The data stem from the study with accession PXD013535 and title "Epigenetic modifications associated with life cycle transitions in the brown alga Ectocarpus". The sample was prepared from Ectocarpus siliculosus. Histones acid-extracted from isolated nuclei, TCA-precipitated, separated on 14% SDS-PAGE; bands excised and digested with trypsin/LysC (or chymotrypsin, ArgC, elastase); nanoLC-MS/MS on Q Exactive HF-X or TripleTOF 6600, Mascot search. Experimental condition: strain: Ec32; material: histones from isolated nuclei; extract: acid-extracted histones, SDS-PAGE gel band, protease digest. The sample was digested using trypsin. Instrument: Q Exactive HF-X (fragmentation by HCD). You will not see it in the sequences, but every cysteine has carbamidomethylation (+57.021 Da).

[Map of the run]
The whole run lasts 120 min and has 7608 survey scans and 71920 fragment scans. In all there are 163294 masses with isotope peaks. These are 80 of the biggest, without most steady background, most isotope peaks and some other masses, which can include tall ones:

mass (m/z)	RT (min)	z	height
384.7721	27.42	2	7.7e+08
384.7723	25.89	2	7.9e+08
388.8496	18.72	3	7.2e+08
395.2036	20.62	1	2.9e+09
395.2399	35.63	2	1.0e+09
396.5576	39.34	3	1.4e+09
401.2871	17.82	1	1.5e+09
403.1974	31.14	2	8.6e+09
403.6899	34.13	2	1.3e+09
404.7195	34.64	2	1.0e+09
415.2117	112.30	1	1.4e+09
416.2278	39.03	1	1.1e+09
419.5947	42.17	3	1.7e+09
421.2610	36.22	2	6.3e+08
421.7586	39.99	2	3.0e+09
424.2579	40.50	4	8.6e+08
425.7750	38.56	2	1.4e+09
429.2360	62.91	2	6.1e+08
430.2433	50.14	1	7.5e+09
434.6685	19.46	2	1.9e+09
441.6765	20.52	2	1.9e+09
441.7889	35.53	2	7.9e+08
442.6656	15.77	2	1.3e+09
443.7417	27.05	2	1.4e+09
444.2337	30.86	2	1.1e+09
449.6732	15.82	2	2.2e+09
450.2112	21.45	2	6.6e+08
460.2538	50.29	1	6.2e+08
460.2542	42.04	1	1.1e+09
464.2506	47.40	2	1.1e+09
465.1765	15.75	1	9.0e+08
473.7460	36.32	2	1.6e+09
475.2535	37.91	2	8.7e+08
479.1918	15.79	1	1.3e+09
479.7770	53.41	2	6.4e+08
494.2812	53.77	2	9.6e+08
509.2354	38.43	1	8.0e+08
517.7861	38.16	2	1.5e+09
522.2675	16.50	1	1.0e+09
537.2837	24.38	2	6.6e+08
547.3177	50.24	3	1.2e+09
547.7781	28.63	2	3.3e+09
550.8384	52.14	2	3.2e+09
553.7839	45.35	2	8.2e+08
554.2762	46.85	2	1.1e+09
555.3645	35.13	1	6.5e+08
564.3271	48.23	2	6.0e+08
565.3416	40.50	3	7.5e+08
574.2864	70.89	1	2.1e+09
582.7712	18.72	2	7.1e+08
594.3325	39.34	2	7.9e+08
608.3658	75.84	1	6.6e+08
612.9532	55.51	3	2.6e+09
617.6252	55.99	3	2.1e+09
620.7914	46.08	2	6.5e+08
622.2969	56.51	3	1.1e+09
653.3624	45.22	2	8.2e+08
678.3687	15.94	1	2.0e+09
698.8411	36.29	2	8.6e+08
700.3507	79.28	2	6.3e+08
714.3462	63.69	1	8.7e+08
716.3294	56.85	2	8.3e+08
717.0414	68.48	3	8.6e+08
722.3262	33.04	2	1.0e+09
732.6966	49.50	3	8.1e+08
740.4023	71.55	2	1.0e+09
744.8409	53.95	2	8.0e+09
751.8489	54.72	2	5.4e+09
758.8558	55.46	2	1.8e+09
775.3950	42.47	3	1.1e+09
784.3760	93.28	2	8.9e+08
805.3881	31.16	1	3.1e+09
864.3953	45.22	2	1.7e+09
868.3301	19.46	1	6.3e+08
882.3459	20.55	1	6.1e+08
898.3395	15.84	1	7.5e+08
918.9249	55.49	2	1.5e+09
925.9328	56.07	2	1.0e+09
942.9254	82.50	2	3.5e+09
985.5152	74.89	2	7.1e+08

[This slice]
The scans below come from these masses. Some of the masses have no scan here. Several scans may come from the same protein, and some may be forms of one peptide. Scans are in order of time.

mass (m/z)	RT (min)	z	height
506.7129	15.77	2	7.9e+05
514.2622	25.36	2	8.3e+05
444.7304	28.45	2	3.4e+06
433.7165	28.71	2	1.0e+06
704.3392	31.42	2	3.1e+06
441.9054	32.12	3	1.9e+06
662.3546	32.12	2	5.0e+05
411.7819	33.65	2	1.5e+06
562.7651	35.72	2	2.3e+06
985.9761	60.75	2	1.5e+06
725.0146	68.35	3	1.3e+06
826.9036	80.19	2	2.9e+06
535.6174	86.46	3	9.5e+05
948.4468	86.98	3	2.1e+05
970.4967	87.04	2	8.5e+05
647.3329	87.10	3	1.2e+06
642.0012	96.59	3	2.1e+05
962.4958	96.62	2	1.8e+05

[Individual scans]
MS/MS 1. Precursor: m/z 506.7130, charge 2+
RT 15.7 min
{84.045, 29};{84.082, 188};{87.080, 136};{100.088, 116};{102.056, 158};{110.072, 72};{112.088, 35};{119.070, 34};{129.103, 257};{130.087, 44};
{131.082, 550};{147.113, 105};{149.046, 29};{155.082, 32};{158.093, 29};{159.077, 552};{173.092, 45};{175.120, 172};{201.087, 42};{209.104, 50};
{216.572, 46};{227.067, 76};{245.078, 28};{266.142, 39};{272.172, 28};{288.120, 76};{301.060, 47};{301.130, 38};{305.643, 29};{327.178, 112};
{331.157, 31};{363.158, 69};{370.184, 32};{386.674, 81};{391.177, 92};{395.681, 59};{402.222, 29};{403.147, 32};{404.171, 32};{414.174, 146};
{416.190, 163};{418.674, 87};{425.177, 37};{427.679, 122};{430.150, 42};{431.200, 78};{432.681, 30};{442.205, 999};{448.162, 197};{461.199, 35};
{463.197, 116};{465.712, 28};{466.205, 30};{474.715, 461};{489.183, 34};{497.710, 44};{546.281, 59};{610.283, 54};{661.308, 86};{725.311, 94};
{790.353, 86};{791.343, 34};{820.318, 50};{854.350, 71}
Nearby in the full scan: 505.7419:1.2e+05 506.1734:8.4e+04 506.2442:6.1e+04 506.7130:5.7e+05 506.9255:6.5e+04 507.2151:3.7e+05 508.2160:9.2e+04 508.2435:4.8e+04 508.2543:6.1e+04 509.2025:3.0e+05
Peaks accounted for: none
First choice: no confident match

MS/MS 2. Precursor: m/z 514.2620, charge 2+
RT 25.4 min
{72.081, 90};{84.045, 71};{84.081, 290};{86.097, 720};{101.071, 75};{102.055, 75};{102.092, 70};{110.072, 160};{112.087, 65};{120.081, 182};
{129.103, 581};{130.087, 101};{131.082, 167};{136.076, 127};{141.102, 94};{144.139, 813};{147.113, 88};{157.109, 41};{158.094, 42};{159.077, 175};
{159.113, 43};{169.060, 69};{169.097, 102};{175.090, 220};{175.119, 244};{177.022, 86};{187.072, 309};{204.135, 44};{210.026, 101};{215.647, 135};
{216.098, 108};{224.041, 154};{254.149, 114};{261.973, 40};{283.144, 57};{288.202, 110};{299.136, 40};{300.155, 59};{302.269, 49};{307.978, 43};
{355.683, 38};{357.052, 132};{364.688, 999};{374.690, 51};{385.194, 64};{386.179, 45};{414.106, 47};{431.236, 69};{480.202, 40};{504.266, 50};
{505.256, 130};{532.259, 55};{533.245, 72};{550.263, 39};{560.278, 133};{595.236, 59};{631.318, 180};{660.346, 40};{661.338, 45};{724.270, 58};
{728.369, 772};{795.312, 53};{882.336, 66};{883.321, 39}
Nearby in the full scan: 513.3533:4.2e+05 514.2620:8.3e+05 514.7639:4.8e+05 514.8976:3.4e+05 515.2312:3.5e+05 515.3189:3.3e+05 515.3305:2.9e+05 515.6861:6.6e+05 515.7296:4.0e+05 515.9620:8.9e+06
Peaks accounted for: y1 +R 175.119, y3 +QQ 431.236, y4 +E 560.278, y5 +A 631.318, y6 +P 728.369, y6^2 364.688, b2 +EG 187.072, b3 +I 300.155, y1-18 157.109, y1-17 158.094, y6-18^2 355.683, b2-18 169.060, a1 102.055, a2 159.077, parent-18^2 505.256, internal-PA-28 141.102, internal-PA 169.097, imm E-18 84.045, imm L/I 86.097, imm Q 101.071, imm R-17 112.087
First choice: EGIPAEQQR
Match confidence: 99%
From: Similar polyubiquitin (Esi_0023_0071, D8LIW2)

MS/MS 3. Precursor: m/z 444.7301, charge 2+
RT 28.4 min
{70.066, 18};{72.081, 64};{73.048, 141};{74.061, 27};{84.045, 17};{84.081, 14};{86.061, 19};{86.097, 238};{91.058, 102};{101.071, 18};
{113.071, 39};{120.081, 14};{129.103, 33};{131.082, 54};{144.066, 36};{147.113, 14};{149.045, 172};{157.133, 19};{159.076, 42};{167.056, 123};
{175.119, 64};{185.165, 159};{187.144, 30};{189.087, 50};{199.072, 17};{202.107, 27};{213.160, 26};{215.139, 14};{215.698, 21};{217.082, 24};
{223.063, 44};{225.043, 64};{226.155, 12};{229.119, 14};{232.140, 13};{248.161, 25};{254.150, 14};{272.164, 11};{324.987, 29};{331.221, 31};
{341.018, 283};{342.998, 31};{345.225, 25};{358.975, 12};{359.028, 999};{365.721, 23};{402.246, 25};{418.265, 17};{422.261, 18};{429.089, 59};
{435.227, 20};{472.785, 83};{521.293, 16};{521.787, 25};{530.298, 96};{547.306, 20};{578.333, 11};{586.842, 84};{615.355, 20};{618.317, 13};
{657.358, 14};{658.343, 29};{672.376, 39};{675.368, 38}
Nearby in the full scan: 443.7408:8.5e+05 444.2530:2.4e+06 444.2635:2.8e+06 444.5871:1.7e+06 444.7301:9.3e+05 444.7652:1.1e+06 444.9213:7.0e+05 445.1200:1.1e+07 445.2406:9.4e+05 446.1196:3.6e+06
Peaks accounted for: y1 +R 175.119, y3 +LN 402.246, y6 +GGV 615.355, y7 +G 672.376, b2 +DT 217.082, b2-18 199.072, a2 189.087, imm V 72.081, imm T 74.061, imm L/I 86.097
First choice: DTGGGVLNR
Match confidence: 90%
From: Uncharacterized protein (Esi_0115_0034, D7FHY2)

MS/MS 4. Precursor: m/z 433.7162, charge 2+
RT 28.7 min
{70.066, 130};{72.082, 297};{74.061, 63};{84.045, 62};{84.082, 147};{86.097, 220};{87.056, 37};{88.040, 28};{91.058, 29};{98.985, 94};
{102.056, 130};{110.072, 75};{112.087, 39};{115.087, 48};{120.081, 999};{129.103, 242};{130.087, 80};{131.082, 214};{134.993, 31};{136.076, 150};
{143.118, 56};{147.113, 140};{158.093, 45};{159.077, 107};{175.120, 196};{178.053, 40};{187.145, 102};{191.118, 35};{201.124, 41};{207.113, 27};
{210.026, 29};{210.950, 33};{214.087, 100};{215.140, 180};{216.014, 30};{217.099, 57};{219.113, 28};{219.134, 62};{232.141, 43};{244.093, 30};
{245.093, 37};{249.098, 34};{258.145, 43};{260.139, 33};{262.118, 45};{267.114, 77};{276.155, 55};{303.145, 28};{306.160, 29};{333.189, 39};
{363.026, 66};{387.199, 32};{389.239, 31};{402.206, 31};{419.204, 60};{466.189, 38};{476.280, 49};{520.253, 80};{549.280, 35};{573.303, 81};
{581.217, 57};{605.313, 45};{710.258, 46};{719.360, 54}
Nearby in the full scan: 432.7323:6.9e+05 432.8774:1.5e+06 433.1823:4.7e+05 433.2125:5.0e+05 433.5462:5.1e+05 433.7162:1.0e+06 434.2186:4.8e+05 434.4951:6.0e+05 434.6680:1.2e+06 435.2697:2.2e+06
Peaks accounted for: y1 +K 147.113, y2 +E 276.155, y3 +L 389.239, y4 +S 476.280, y5 +E 605.313, y6 +N 719.360, b2 +FN 262.118, y1-18 129.103, y1-17 130.087, y2-18 258.145, b2-17 245.093, imm E-18 84.045, imm K-17 84.082, imm L/I 86.097, imm N 87.056, imm E 102.056, imm F 120.081
First choice: FNESLEK
Match confidence: 99%
From: Acyl-CoA binding protein (Esi_0153_0047, D7FL40)

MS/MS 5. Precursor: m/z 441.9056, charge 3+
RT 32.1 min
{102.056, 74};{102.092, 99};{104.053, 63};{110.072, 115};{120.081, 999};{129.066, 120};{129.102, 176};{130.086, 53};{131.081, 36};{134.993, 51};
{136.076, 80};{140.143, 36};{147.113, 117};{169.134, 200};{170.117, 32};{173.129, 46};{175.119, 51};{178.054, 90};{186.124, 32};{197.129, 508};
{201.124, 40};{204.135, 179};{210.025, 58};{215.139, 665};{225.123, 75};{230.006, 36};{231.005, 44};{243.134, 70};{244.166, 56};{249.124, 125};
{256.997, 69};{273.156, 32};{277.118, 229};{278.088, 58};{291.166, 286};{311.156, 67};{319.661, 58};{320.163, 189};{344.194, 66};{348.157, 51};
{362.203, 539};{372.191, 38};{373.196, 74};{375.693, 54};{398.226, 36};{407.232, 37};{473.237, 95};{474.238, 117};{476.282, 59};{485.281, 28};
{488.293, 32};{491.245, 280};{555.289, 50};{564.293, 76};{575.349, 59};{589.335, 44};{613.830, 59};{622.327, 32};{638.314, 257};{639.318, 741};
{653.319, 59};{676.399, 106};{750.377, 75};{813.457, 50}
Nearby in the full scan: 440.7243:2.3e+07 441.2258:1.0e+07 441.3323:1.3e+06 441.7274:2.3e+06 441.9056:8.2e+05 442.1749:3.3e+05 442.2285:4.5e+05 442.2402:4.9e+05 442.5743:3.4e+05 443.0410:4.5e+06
Peaks accounted for: y1 +R 175.119, y4 +TIS 476.282, y5 +V 575.349, y6 +T 676.399, y7 +H 813.457, y7^2 407.232, y11^2 564.293, y12^2 +V 613.830, b2 +PV 197.129, y7-18^2 398.226, y11-18^2 555.289, a2 169.134, imm H 110.072
First choice: PVGDAAHTVTISR
Match confidence: 99%
From: inositol-phosphate phosphatase (Esi_0006_0139, D8LQJ2)

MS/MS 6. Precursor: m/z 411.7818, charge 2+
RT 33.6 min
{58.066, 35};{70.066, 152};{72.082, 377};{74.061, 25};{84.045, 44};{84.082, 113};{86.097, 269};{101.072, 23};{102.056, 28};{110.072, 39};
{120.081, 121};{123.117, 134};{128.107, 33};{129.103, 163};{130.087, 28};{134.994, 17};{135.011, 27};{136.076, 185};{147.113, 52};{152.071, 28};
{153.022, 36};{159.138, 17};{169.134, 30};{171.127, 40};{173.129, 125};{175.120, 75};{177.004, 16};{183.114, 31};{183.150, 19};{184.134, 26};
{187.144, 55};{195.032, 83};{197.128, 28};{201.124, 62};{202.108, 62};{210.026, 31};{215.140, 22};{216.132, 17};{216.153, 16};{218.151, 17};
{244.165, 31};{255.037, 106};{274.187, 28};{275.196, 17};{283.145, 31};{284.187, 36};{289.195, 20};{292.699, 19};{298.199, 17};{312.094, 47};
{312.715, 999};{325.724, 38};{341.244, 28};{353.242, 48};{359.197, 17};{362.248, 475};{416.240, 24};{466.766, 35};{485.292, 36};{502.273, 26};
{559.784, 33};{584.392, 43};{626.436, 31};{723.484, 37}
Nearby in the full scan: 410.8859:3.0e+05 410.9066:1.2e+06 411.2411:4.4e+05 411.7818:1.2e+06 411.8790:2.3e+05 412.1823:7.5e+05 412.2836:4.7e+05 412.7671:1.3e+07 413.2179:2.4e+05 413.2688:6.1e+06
Peaks accounted for: none
First choice: none found

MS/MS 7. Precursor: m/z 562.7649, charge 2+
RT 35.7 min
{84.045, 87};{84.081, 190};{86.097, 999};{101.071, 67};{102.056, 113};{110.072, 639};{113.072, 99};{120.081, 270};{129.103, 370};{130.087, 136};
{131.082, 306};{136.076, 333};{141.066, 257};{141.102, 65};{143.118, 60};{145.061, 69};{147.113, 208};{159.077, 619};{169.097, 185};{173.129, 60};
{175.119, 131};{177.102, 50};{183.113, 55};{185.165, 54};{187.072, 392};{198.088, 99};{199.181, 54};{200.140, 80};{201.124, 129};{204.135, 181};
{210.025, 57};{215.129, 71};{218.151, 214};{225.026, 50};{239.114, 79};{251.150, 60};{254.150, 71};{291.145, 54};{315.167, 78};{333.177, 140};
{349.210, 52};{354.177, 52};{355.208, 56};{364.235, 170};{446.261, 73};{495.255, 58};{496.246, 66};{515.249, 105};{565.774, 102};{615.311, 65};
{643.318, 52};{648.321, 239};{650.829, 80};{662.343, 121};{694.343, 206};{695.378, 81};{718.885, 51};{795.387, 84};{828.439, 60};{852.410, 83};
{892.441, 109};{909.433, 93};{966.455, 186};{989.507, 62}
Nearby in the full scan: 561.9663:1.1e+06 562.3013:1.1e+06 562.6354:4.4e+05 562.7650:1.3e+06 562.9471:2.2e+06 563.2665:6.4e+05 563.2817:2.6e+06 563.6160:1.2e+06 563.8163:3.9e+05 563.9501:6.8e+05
Peaks accounted for: y1 +K 147.113, y2 +G 204.135, y3 +E 333.177, y4 +I 446.261, y6 +SD 648.321, y7 +F 795.387, y8 +G 852.410, y9 +G 909.433, y10 +G 966.455, b2 +AS 159.077, y1-18 129.103, y1-17 130.087, y3-18 315.167, b2-18 141.066, b3-18 198.088, a2 131.082, internal-SG 145.061, internal-EG 187.072, imm E-18 84.045, imm K-17 84.081, imm L/I 86.097, imm E 102.056, imm F 120.081
First choice: ASGGGFSDIEGK
Match confidence: 99%
From: inositol-phosphate phosphatase (Esi_0006_0139, D8LQJ2)

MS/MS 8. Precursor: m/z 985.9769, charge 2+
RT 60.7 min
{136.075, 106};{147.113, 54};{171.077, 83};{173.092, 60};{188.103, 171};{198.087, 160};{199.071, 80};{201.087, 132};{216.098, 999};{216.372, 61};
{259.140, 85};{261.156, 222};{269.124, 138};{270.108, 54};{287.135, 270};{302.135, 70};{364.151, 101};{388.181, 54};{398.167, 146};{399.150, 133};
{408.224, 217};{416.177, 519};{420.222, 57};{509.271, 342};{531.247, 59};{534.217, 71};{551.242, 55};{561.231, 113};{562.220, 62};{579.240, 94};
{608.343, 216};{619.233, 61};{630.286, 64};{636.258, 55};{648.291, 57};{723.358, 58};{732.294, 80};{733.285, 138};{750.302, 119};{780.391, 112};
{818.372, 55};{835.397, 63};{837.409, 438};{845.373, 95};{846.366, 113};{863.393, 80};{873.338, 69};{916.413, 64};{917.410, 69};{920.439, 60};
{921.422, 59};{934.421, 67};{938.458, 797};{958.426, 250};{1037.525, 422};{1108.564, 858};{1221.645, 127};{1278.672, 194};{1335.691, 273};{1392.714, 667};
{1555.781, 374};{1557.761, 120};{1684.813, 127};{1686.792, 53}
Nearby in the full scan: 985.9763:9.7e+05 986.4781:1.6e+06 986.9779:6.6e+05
Peaks accounted for: y1 +K 147.113, y2 +N 261.156, y3 +F 408.224, y4 +T 509.271, y5 +V 608.343, y7 +GD 780.391, y8 +G 837.409, y9 +T 938.458, y10 +V 1037.525, y11 +A 1108.564, y12 +I 1221.645, y13 +G 1278.672, y14 +G 1335.691, y15 +G 1392.714, y16 +Y 1555.781, y17 +E 1684.813, b2 +NT 216.098, b3 +A 287.135, b4 +E 416.177, b5 +Y 579.240, b6 +G 636.258, b8 +GG 750.302, b9 +I 863.393, b10 +A 934.421, y9-18 920.439, y9-17 921.422, b2-18 198.087, b2-17 199.071, b3-18 269.124, b3-17 270.108, b4-18 398.167, b4-17 399.150, b5-18 561.231, b5-17 562.220, b6-17 619.233, b8-18 732.294, b8-17 733.285, b9-18 845.373, b9-17 846.366, b10-18 916.413, b10-17 917.410, a2 188.103, a3 259.140, a4 388.181, a5 551.242, a9 835.397, internal-TA 173.092, internal-AE 201.087, internal-TAE 302.135, internal-AEY 364.151, imm Y 136.075
First choice: NTAEYGGGIAVTGGDVTFNK
Match confidence: 99%
From: Uncharacterized protein (Esi_0115_0034, D7FHY2)

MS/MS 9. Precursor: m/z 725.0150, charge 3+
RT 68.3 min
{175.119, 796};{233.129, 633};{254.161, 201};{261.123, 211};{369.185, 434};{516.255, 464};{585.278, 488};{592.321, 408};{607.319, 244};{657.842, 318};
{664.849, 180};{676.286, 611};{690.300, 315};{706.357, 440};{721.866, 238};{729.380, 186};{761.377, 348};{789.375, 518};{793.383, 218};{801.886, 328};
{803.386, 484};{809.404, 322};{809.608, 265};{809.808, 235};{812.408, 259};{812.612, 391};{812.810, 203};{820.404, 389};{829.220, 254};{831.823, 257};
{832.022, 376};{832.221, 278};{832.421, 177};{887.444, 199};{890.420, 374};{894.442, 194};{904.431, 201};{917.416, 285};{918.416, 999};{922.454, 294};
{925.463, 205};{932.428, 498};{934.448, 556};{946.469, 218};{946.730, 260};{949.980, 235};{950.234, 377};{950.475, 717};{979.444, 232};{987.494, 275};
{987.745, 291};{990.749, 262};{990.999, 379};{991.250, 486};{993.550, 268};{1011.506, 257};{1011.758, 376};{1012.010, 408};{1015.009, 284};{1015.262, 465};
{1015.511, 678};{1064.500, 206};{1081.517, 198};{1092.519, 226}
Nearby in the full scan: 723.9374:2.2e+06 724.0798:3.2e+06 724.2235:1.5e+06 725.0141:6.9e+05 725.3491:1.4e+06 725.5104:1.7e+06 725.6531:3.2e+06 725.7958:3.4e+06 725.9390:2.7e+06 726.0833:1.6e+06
Peaks accounted for: y1 +R 175.119, y5 592.321, y6 +N 706.357, y7 +N 820.404, y8 +N 934.448, y9 +F 1081.517, b9 979.444, b10 +L 1092.519, y7-17 803.386, y8-17 917.416, y9-17 1064.500
First choice: GSIEFKDDSLFNNNGNVFR
Match confidence: 90%
From: Uncharacterized protein (Esi_0115_0034, D7FHY2)

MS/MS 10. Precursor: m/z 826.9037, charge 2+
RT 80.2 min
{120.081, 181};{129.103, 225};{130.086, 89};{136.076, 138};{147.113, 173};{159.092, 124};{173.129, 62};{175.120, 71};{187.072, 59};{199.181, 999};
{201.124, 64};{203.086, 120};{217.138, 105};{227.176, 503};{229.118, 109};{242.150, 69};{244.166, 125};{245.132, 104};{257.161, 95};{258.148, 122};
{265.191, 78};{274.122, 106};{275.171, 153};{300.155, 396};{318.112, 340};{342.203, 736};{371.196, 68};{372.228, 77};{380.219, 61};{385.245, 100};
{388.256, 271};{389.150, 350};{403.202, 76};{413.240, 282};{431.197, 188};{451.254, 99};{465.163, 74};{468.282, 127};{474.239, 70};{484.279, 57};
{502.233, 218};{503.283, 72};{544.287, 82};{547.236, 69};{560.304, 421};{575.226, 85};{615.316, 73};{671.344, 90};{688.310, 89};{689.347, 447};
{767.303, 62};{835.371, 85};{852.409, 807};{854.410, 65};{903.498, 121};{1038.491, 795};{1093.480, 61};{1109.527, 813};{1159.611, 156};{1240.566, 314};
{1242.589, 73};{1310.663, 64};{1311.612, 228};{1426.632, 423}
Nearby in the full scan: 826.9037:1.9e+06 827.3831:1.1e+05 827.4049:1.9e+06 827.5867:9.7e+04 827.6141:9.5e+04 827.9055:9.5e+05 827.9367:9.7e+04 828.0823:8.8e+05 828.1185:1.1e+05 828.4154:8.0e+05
Peaks accounted for: y1 +R 175.120, y4 +EK[+14.0157]N 560.304, y5 +E 689.347, y7 +TL 903.498, y10 +M[+15.9949]CT 1311.612, y11 +D 1426.632, b2 +LI 227.176, b3 +D 342.203, b9 1093.480, y5-18 671.344, a2 199.181
First choice: LIDM[+15.9949]CTTLEEK[+14.0157]NR
Match confidence: 45%
From: Methionine aminopeptidase 2 (Esi_0000_0224, D8LB39), if the peptide is right

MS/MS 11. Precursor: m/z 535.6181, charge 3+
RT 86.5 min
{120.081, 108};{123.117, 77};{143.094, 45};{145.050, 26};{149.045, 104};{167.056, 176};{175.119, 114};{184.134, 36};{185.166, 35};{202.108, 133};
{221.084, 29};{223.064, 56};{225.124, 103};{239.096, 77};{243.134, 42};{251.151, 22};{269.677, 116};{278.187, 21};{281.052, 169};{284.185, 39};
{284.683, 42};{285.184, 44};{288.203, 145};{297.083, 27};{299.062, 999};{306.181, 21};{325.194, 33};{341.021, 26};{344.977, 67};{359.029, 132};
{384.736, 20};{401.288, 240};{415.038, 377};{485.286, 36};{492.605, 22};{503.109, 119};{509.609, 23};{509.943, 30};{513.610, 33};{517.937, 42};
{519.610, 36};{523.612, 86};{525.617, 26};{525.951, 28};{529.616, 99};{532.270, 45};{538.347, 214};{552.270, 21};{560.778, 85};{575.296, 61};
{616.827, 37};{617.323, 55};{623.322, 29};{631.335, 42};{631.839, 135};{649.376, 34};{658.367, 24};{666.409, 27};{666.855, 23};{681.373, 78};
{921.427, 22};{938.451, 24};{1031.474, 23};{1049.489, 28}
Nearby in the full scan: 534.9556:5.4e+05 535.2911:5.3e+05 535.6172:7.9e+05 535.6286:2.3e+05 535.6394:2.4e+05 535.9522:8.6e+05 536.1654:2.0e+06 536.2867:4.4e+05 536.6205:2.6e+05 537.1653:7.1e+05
Peaks accounted for: none
First choice: no confident match

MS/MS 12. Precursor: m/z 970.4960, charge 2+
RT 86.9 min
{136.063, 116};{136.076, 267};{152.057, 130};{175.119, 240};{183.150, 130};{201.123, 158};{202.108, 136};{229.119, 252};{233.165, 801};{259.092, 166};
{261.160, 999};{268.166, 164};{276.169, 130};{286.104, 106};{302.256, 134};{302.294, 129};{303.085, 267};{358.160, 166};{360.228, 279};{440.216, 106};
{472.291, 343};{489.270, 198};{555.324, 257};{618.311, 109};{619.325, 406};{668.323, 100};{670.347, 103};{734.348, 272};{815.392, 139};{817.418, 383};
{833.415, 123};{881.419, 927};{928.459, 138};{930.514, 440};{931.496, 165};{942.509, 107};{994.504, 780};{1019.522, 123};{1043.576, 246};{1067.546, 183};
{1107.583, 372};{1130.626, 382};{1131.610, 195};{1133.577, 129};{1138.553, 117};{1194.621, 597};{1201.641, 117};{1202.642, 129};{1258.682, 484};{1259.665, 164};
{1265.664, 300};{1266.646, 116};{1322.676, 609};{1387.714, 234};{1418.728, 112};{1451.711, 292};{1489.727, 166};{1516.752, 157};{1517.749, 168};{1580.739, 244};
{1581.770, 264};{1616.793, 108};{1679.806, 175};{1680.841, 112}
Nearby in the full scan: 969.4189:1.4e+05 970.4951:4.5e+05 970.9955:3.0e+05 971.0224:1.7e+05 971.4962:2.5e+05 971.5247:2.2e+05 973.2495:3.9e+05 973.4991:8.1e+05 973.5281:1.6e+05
Peaks accounted for: y1 +R 175.119, y2 +T 276.169, y4 +PV 472.291, y5 +M[+15.9949] 619.325, y6 +D 734.348, y7 +F 881.419, y8 +I 994.504, y9 +L 1107.583, y10 +S 1194.621, y11 +A 1265.664, y12 +G 1322.676, y13 +E 1451.711, y14 +E 1580.739, y15 +V 1679.806, b2 +FI 261.160, b3 +V 360.228, b4 +E 489.270, b5 +E 618.311, b8 +GAS 833.415, y5-64 555.324, y7-64 817.418, y10-64 1130.626, y12-64 1258.682, y13-64 1387.714, b8-18 815.392, b9-18 928.459, a2 233.165, internal-SL 201.123, internal-VE 229.119, internal-EE 259.092, internal-VEE 358.160
First choice: FIVEEGASLIFDM[+15.9949]PVTR
Match confidence: 99%
From: Uncharacterized protein (Esi_0115_0034, D7FHY2)

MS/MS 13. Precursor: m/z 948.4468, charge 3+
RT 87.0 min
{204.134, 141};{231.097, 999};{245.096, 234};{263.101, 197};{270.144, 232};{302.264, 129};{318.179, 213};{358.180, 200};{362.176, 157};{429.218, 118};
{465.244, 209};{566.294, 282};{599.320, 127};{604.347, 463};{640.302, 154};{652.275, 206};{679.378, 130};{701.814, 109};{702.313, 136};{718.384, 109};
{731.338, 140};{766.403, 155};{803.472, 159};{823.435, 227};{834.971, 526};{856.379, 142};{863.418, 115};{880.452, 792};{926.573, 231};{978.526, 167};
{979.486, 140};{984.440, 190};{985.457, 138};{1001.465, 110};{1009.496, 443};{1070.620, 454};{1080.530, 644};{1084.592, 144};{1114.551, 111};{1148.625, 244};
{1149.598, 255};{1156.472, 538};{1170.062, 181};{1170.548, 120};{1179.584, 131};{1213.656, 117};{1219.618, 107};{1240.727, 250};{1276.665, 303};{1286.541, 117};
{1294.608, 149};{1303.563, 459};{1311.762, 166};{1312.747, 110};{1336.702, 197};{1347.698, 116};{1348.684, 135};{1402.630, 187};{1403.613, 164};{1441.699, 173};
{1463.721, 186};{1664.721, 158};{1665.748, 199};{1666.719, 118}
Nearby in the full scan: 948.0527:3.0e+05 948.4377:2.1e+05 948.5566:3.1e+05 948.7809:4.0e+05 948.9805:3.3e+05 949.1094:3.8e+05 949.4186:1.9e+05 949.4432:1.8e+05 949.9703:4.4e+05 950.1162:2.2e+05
Peaks accounted for: y2 +GK 204.134, y3 +N 318.179, y4 +F 465.244, y5 +T 566.294, y6 +L 679.378, y7 +S 766.403, y8 +G 823.435, y9 +G 880.452, y10 +E 1009.496, y11 +A 1080.530, y12 +V 1179.584, y13 +D 1294.608, y14 +F 1441.699, b7 640.302, b9 +SE 856.379, b11 +GA 984.440, b13 +GD 1156.472, b14 +F 1303.563, b15 +V 1402.630, b17 +FD 1664.721, y9-17 863.418, y20-18^2 985.457, b14-17 1286.541, internal-DF 263.101
First choice: VGPNSGQSEGAGDFVFDVAEGGSLTFNGK
Match confidence: 99%
From: Uncharacterized protein (Esi_0115_0034, D7FHY2)

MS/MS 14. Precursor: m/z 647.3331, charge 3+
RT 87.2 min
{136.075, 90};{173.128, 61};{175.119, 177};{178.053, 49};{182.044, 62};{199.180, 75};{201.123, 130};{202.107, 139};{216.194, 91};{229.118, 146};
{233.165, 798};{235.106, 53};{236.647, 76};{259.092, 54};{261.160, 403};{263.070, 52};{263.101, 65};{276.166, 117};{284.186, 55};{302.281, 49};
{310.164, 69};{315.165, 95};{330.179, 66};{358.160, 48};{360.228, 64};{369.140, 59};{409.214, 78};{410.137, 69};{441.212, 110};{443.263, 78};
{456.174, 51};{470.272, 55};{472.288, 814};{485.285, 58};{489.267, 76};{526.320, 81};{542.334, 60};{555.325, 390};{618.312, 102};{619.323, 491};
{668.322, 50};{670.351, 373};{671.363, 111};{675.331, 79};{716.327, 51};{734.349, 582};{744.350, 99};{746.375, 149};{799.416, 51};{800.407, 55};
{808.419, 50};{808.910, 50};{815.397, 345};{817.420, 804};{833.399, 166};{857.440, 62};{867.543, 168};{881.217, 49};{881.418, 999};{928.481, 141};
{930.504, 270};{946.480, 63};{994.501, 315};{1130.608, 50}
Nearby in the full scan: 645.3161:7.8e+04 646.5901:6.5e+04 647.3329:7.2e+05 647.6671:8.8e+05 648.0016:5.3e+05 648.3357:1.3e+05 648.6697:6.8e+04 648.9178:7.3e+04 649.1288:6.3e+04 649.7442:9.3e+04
Same neutral mass as scan 12, in a different charge state and at about the same time. Recurring here: that scan's b8, y1, y2, y4, y5, y6, y7 and y8.
Peaks accounted for: y1 +R 175.119, y2 +T 276.166, y4 +PV 472.288, y4^2 236.647, y5 +M[+15.9949] 619.323, y5^2 310.164, y6 +D 734.349, y7 +F 881.418, y7^2 441.212, y8 +I 994.501, b2 +FI 261.160, b3 +V 360.228, b4 +E 489.267, b5 +E 618.312, b6 +G 675.331, b7 +A 746.375, b8 +S 833.399, b9 +L 946.480, y5-64 555.325, y6-64 670.351, y7-64 817.420, y7-64^2 409.214, y8-64 930.504, b8-18 815.397, b9-18 928.481, a2 233.165, internal-SL-28 173.128, internal-SL 201.123, internal-VE 229.118, internal-FD-28 235.106, internal-EE 259.092, internal-DM[+15.9949] 263.070, internal-FD 263.101, internal-VEE 358.160, internal-FDM[+15.9949] 410.137
First choice: FIVEEGASLIFDM[+15.9949]PVTR
Match confidence: 99%
From: Uncharacterized protein (Esi_0115_0034, D7FHY2)

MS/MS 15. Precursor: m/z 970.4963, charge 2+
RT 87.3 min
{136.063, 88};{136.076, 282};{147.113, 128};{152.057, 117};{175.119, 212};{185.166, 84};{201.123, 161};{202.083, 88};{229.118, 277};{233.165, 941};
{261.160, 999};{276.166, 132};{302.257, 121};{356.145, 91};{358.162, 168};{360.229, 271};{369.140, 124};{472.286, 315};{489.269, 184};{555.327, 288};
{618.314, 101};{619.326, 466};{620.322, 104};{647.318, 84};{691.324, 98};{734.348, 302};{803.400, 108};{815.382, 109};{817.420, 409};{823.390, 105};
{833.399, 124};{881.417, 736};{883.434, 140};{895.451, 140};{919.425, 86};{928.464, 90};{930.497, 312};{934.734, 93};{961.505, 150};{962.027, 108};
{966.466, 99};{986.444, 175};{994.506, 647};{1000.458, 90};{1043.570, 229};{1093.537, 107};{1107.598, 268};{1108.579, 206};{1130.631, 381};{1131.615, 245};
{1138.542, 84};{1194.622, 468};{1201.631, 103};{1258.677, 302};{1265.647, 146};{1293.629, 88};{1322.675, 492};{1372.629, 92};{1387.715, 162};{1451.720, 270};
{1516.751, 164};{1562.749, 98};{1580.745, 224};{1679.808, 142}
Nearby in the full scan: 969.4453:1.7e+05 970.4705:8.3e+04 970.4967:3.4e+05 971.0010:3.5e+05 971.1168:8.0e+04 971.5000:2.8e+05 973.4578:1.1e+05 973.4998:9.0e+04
Same neutral mass as scan 14, in a different charge state and at about the same time. Recurring here: scan 14's b8, y1, y2, y4, y5, y6, y7 and y8.
Peaks accounted for: y1 +R 175.119, y2 +T 276.166, y4 +PV 472.286, y5 +M[+15.9949] 619.326, y6 +D 734.348, y7 +F 881.417, y8 +I 994.506, y9 +L 1107.598, y10 +S 1194.622, y11 +A 1265.647, y12 +G 1322.675, y13 +E 1451.720, y14 +E 1580.745, y15 +V 1679.808, b2 +FI 261.160, b3 +V 360.229, b4 +E 489.269, b5 +E 618.314, b8 +GAS 833.399, y5-64 555.327, y7-64 817.420, y8-64 930.497, y12-64 1258.677, y13-64 1387.715, y14-18 1562.749, b8-18 815.382, b9-18 928.464, a2 233.165, parent-18^2 961.505, internal-SL 201.123, internal-VE 229.118, internal-VEE 358.162
First choice: FIVEEGASLIFDM[+15.9949]PVTR
Match confidence: 99%
From: Uncharacterized protein (Esi_0115_0034, D7FHY2)

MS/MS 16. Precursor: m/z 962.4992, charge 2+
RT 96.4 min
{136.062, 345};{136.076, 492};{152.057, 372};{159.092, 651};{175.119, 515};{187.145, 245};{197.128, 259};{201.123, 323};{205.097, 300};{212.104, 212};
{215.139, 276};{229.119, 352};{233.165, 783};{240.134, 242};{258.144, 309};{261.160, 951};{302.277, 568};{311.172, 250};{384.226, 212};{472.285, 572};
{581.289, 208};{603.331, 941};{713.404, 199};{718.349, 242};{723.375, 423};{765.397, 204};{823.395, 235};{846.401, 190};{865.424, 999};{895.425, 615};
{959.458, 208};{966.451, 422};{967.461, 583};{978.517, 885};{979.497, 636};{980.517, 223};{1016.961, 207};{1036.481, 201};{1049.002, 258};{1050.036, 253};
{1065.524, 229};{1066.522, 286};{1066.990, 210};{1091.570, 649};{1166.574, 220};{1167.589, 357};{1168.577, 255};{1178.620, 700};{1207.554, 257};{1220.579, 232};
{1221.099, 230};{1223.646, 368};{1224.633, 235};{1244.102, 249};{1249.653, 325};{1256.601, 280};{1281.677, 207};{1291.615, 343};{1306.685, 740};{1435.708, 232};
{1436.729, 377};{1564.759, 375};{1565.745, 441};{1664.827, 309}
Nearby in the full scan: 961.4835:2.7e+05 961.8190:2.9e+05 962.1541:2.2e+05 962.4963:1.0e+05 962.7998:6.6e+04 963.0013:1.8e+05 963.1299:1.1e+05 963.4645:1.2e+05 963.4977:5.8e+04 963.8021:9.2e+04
Against scan 12, the neutral mass is about 15.99 Da lighter. Shared peaks include that scan's b2, y1 and y4. Shifted by that mass: that scan's y5 to 603.331, y6 to 718.349, y7 to 865.424, y8 to 978.517, y9 to 1091.570.
Peaks accounted for: y1 +R 175.119, y4 +PVT 472.285, y5 +M 603.331, y6 +D 718.349, y7 +F 865.424, y8 +I 978.517, y9 +L 1091.570, y10 +S 1178.620, y11 +A 1249.653, y12 +G 1306.685, y13 +E 1435.708, y14 +E 1564.759, b2 +FI 261.160, a2 233.165
First choice: FIVEEGASLIFDMPVTR
Match confidence: 99%
From: Uncharacterized protein (Esi_0115_0034, D7FHY2)

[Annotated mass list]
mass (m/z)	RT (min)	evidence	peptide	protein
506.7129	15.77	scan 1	unlabelled	-
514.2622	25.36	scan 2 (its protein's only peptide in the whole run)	EGIPAEQQR	Similar polyubiquitin (D8LIW2) (rests on one peptide)
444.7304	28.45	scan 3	DTGGGVLNR	Uncharacterized protein (D7FHY2)
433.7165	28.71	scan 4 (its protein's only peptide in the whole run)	FNESLEK	Acyl-CoA binding protein (D7FL40) (rests on one peptide)
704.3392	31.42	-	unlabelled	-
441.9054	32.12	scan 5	PVGDAAHTVTISR	inositol-phosphate phosphatase (D8LQJ2)
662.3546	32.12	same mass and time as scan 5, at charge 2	PVGDAAHTVTISR	inositol-phosphate phosphatase (D8LQJ2)
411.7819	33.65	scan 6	unlabelled	-
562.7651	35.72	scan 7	ASGGGFSDIEGK	inositol-phosphate phosphatase (D8LQJ2)
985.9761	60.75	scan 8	NTAEYGGGIAVTGGDVTFNK	Uncharacterized protein (D7FHY2)
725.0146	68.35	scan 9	GSIEFKDDSLFNNNGNVFR	Uncharacterized protein (D7FHY2)
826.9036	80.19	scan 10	LIDM[+15.9949]CTTLEEK[+14.0157]NR (only a guess)	Methionine aminopeptidase 2 (D8LB39), if the peptide is right
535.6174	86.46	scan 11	unlabelled	-
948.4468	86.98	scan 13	VGPNSGQSEGAGDFVFDVAEGGSLTFNGK	Uncharacterized protein (D7FHY2)
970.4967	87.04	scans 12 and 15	FIVEEGASLIFDM[+15.9949]PVTR	Uncharacterized protein (D7FHY2)
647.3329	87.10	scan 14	FIVEEGASLIFDM[+15.9949]PVTR	Uncharacterized protein (D7FHY2)
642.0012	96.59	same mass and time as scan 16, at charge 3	FIVEEGASLIFDMPVTR	Uncharacterized protein (D7FHY2)
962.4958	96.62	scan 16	FIVEEGASLIFDMPVTR	Uncharacterized protein (D7FHY2)

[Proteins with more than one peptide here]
- Scans 3, 8, 9, 12, 13, 14, 15 and 16: 5 peptides of Uncharacterized protein (Esi_0115_0034, D7FHY2). These scans cover residues 88-133, 150-168, 269-277 and 299-318 of its 396 residues.
- Scans 5 and 7: 2 peptides of inositol-phosphate phosphatase (Esi_0006_0139, D8LQJ2). These scans cover residues 246-258 and 318-329 of its 371 residues.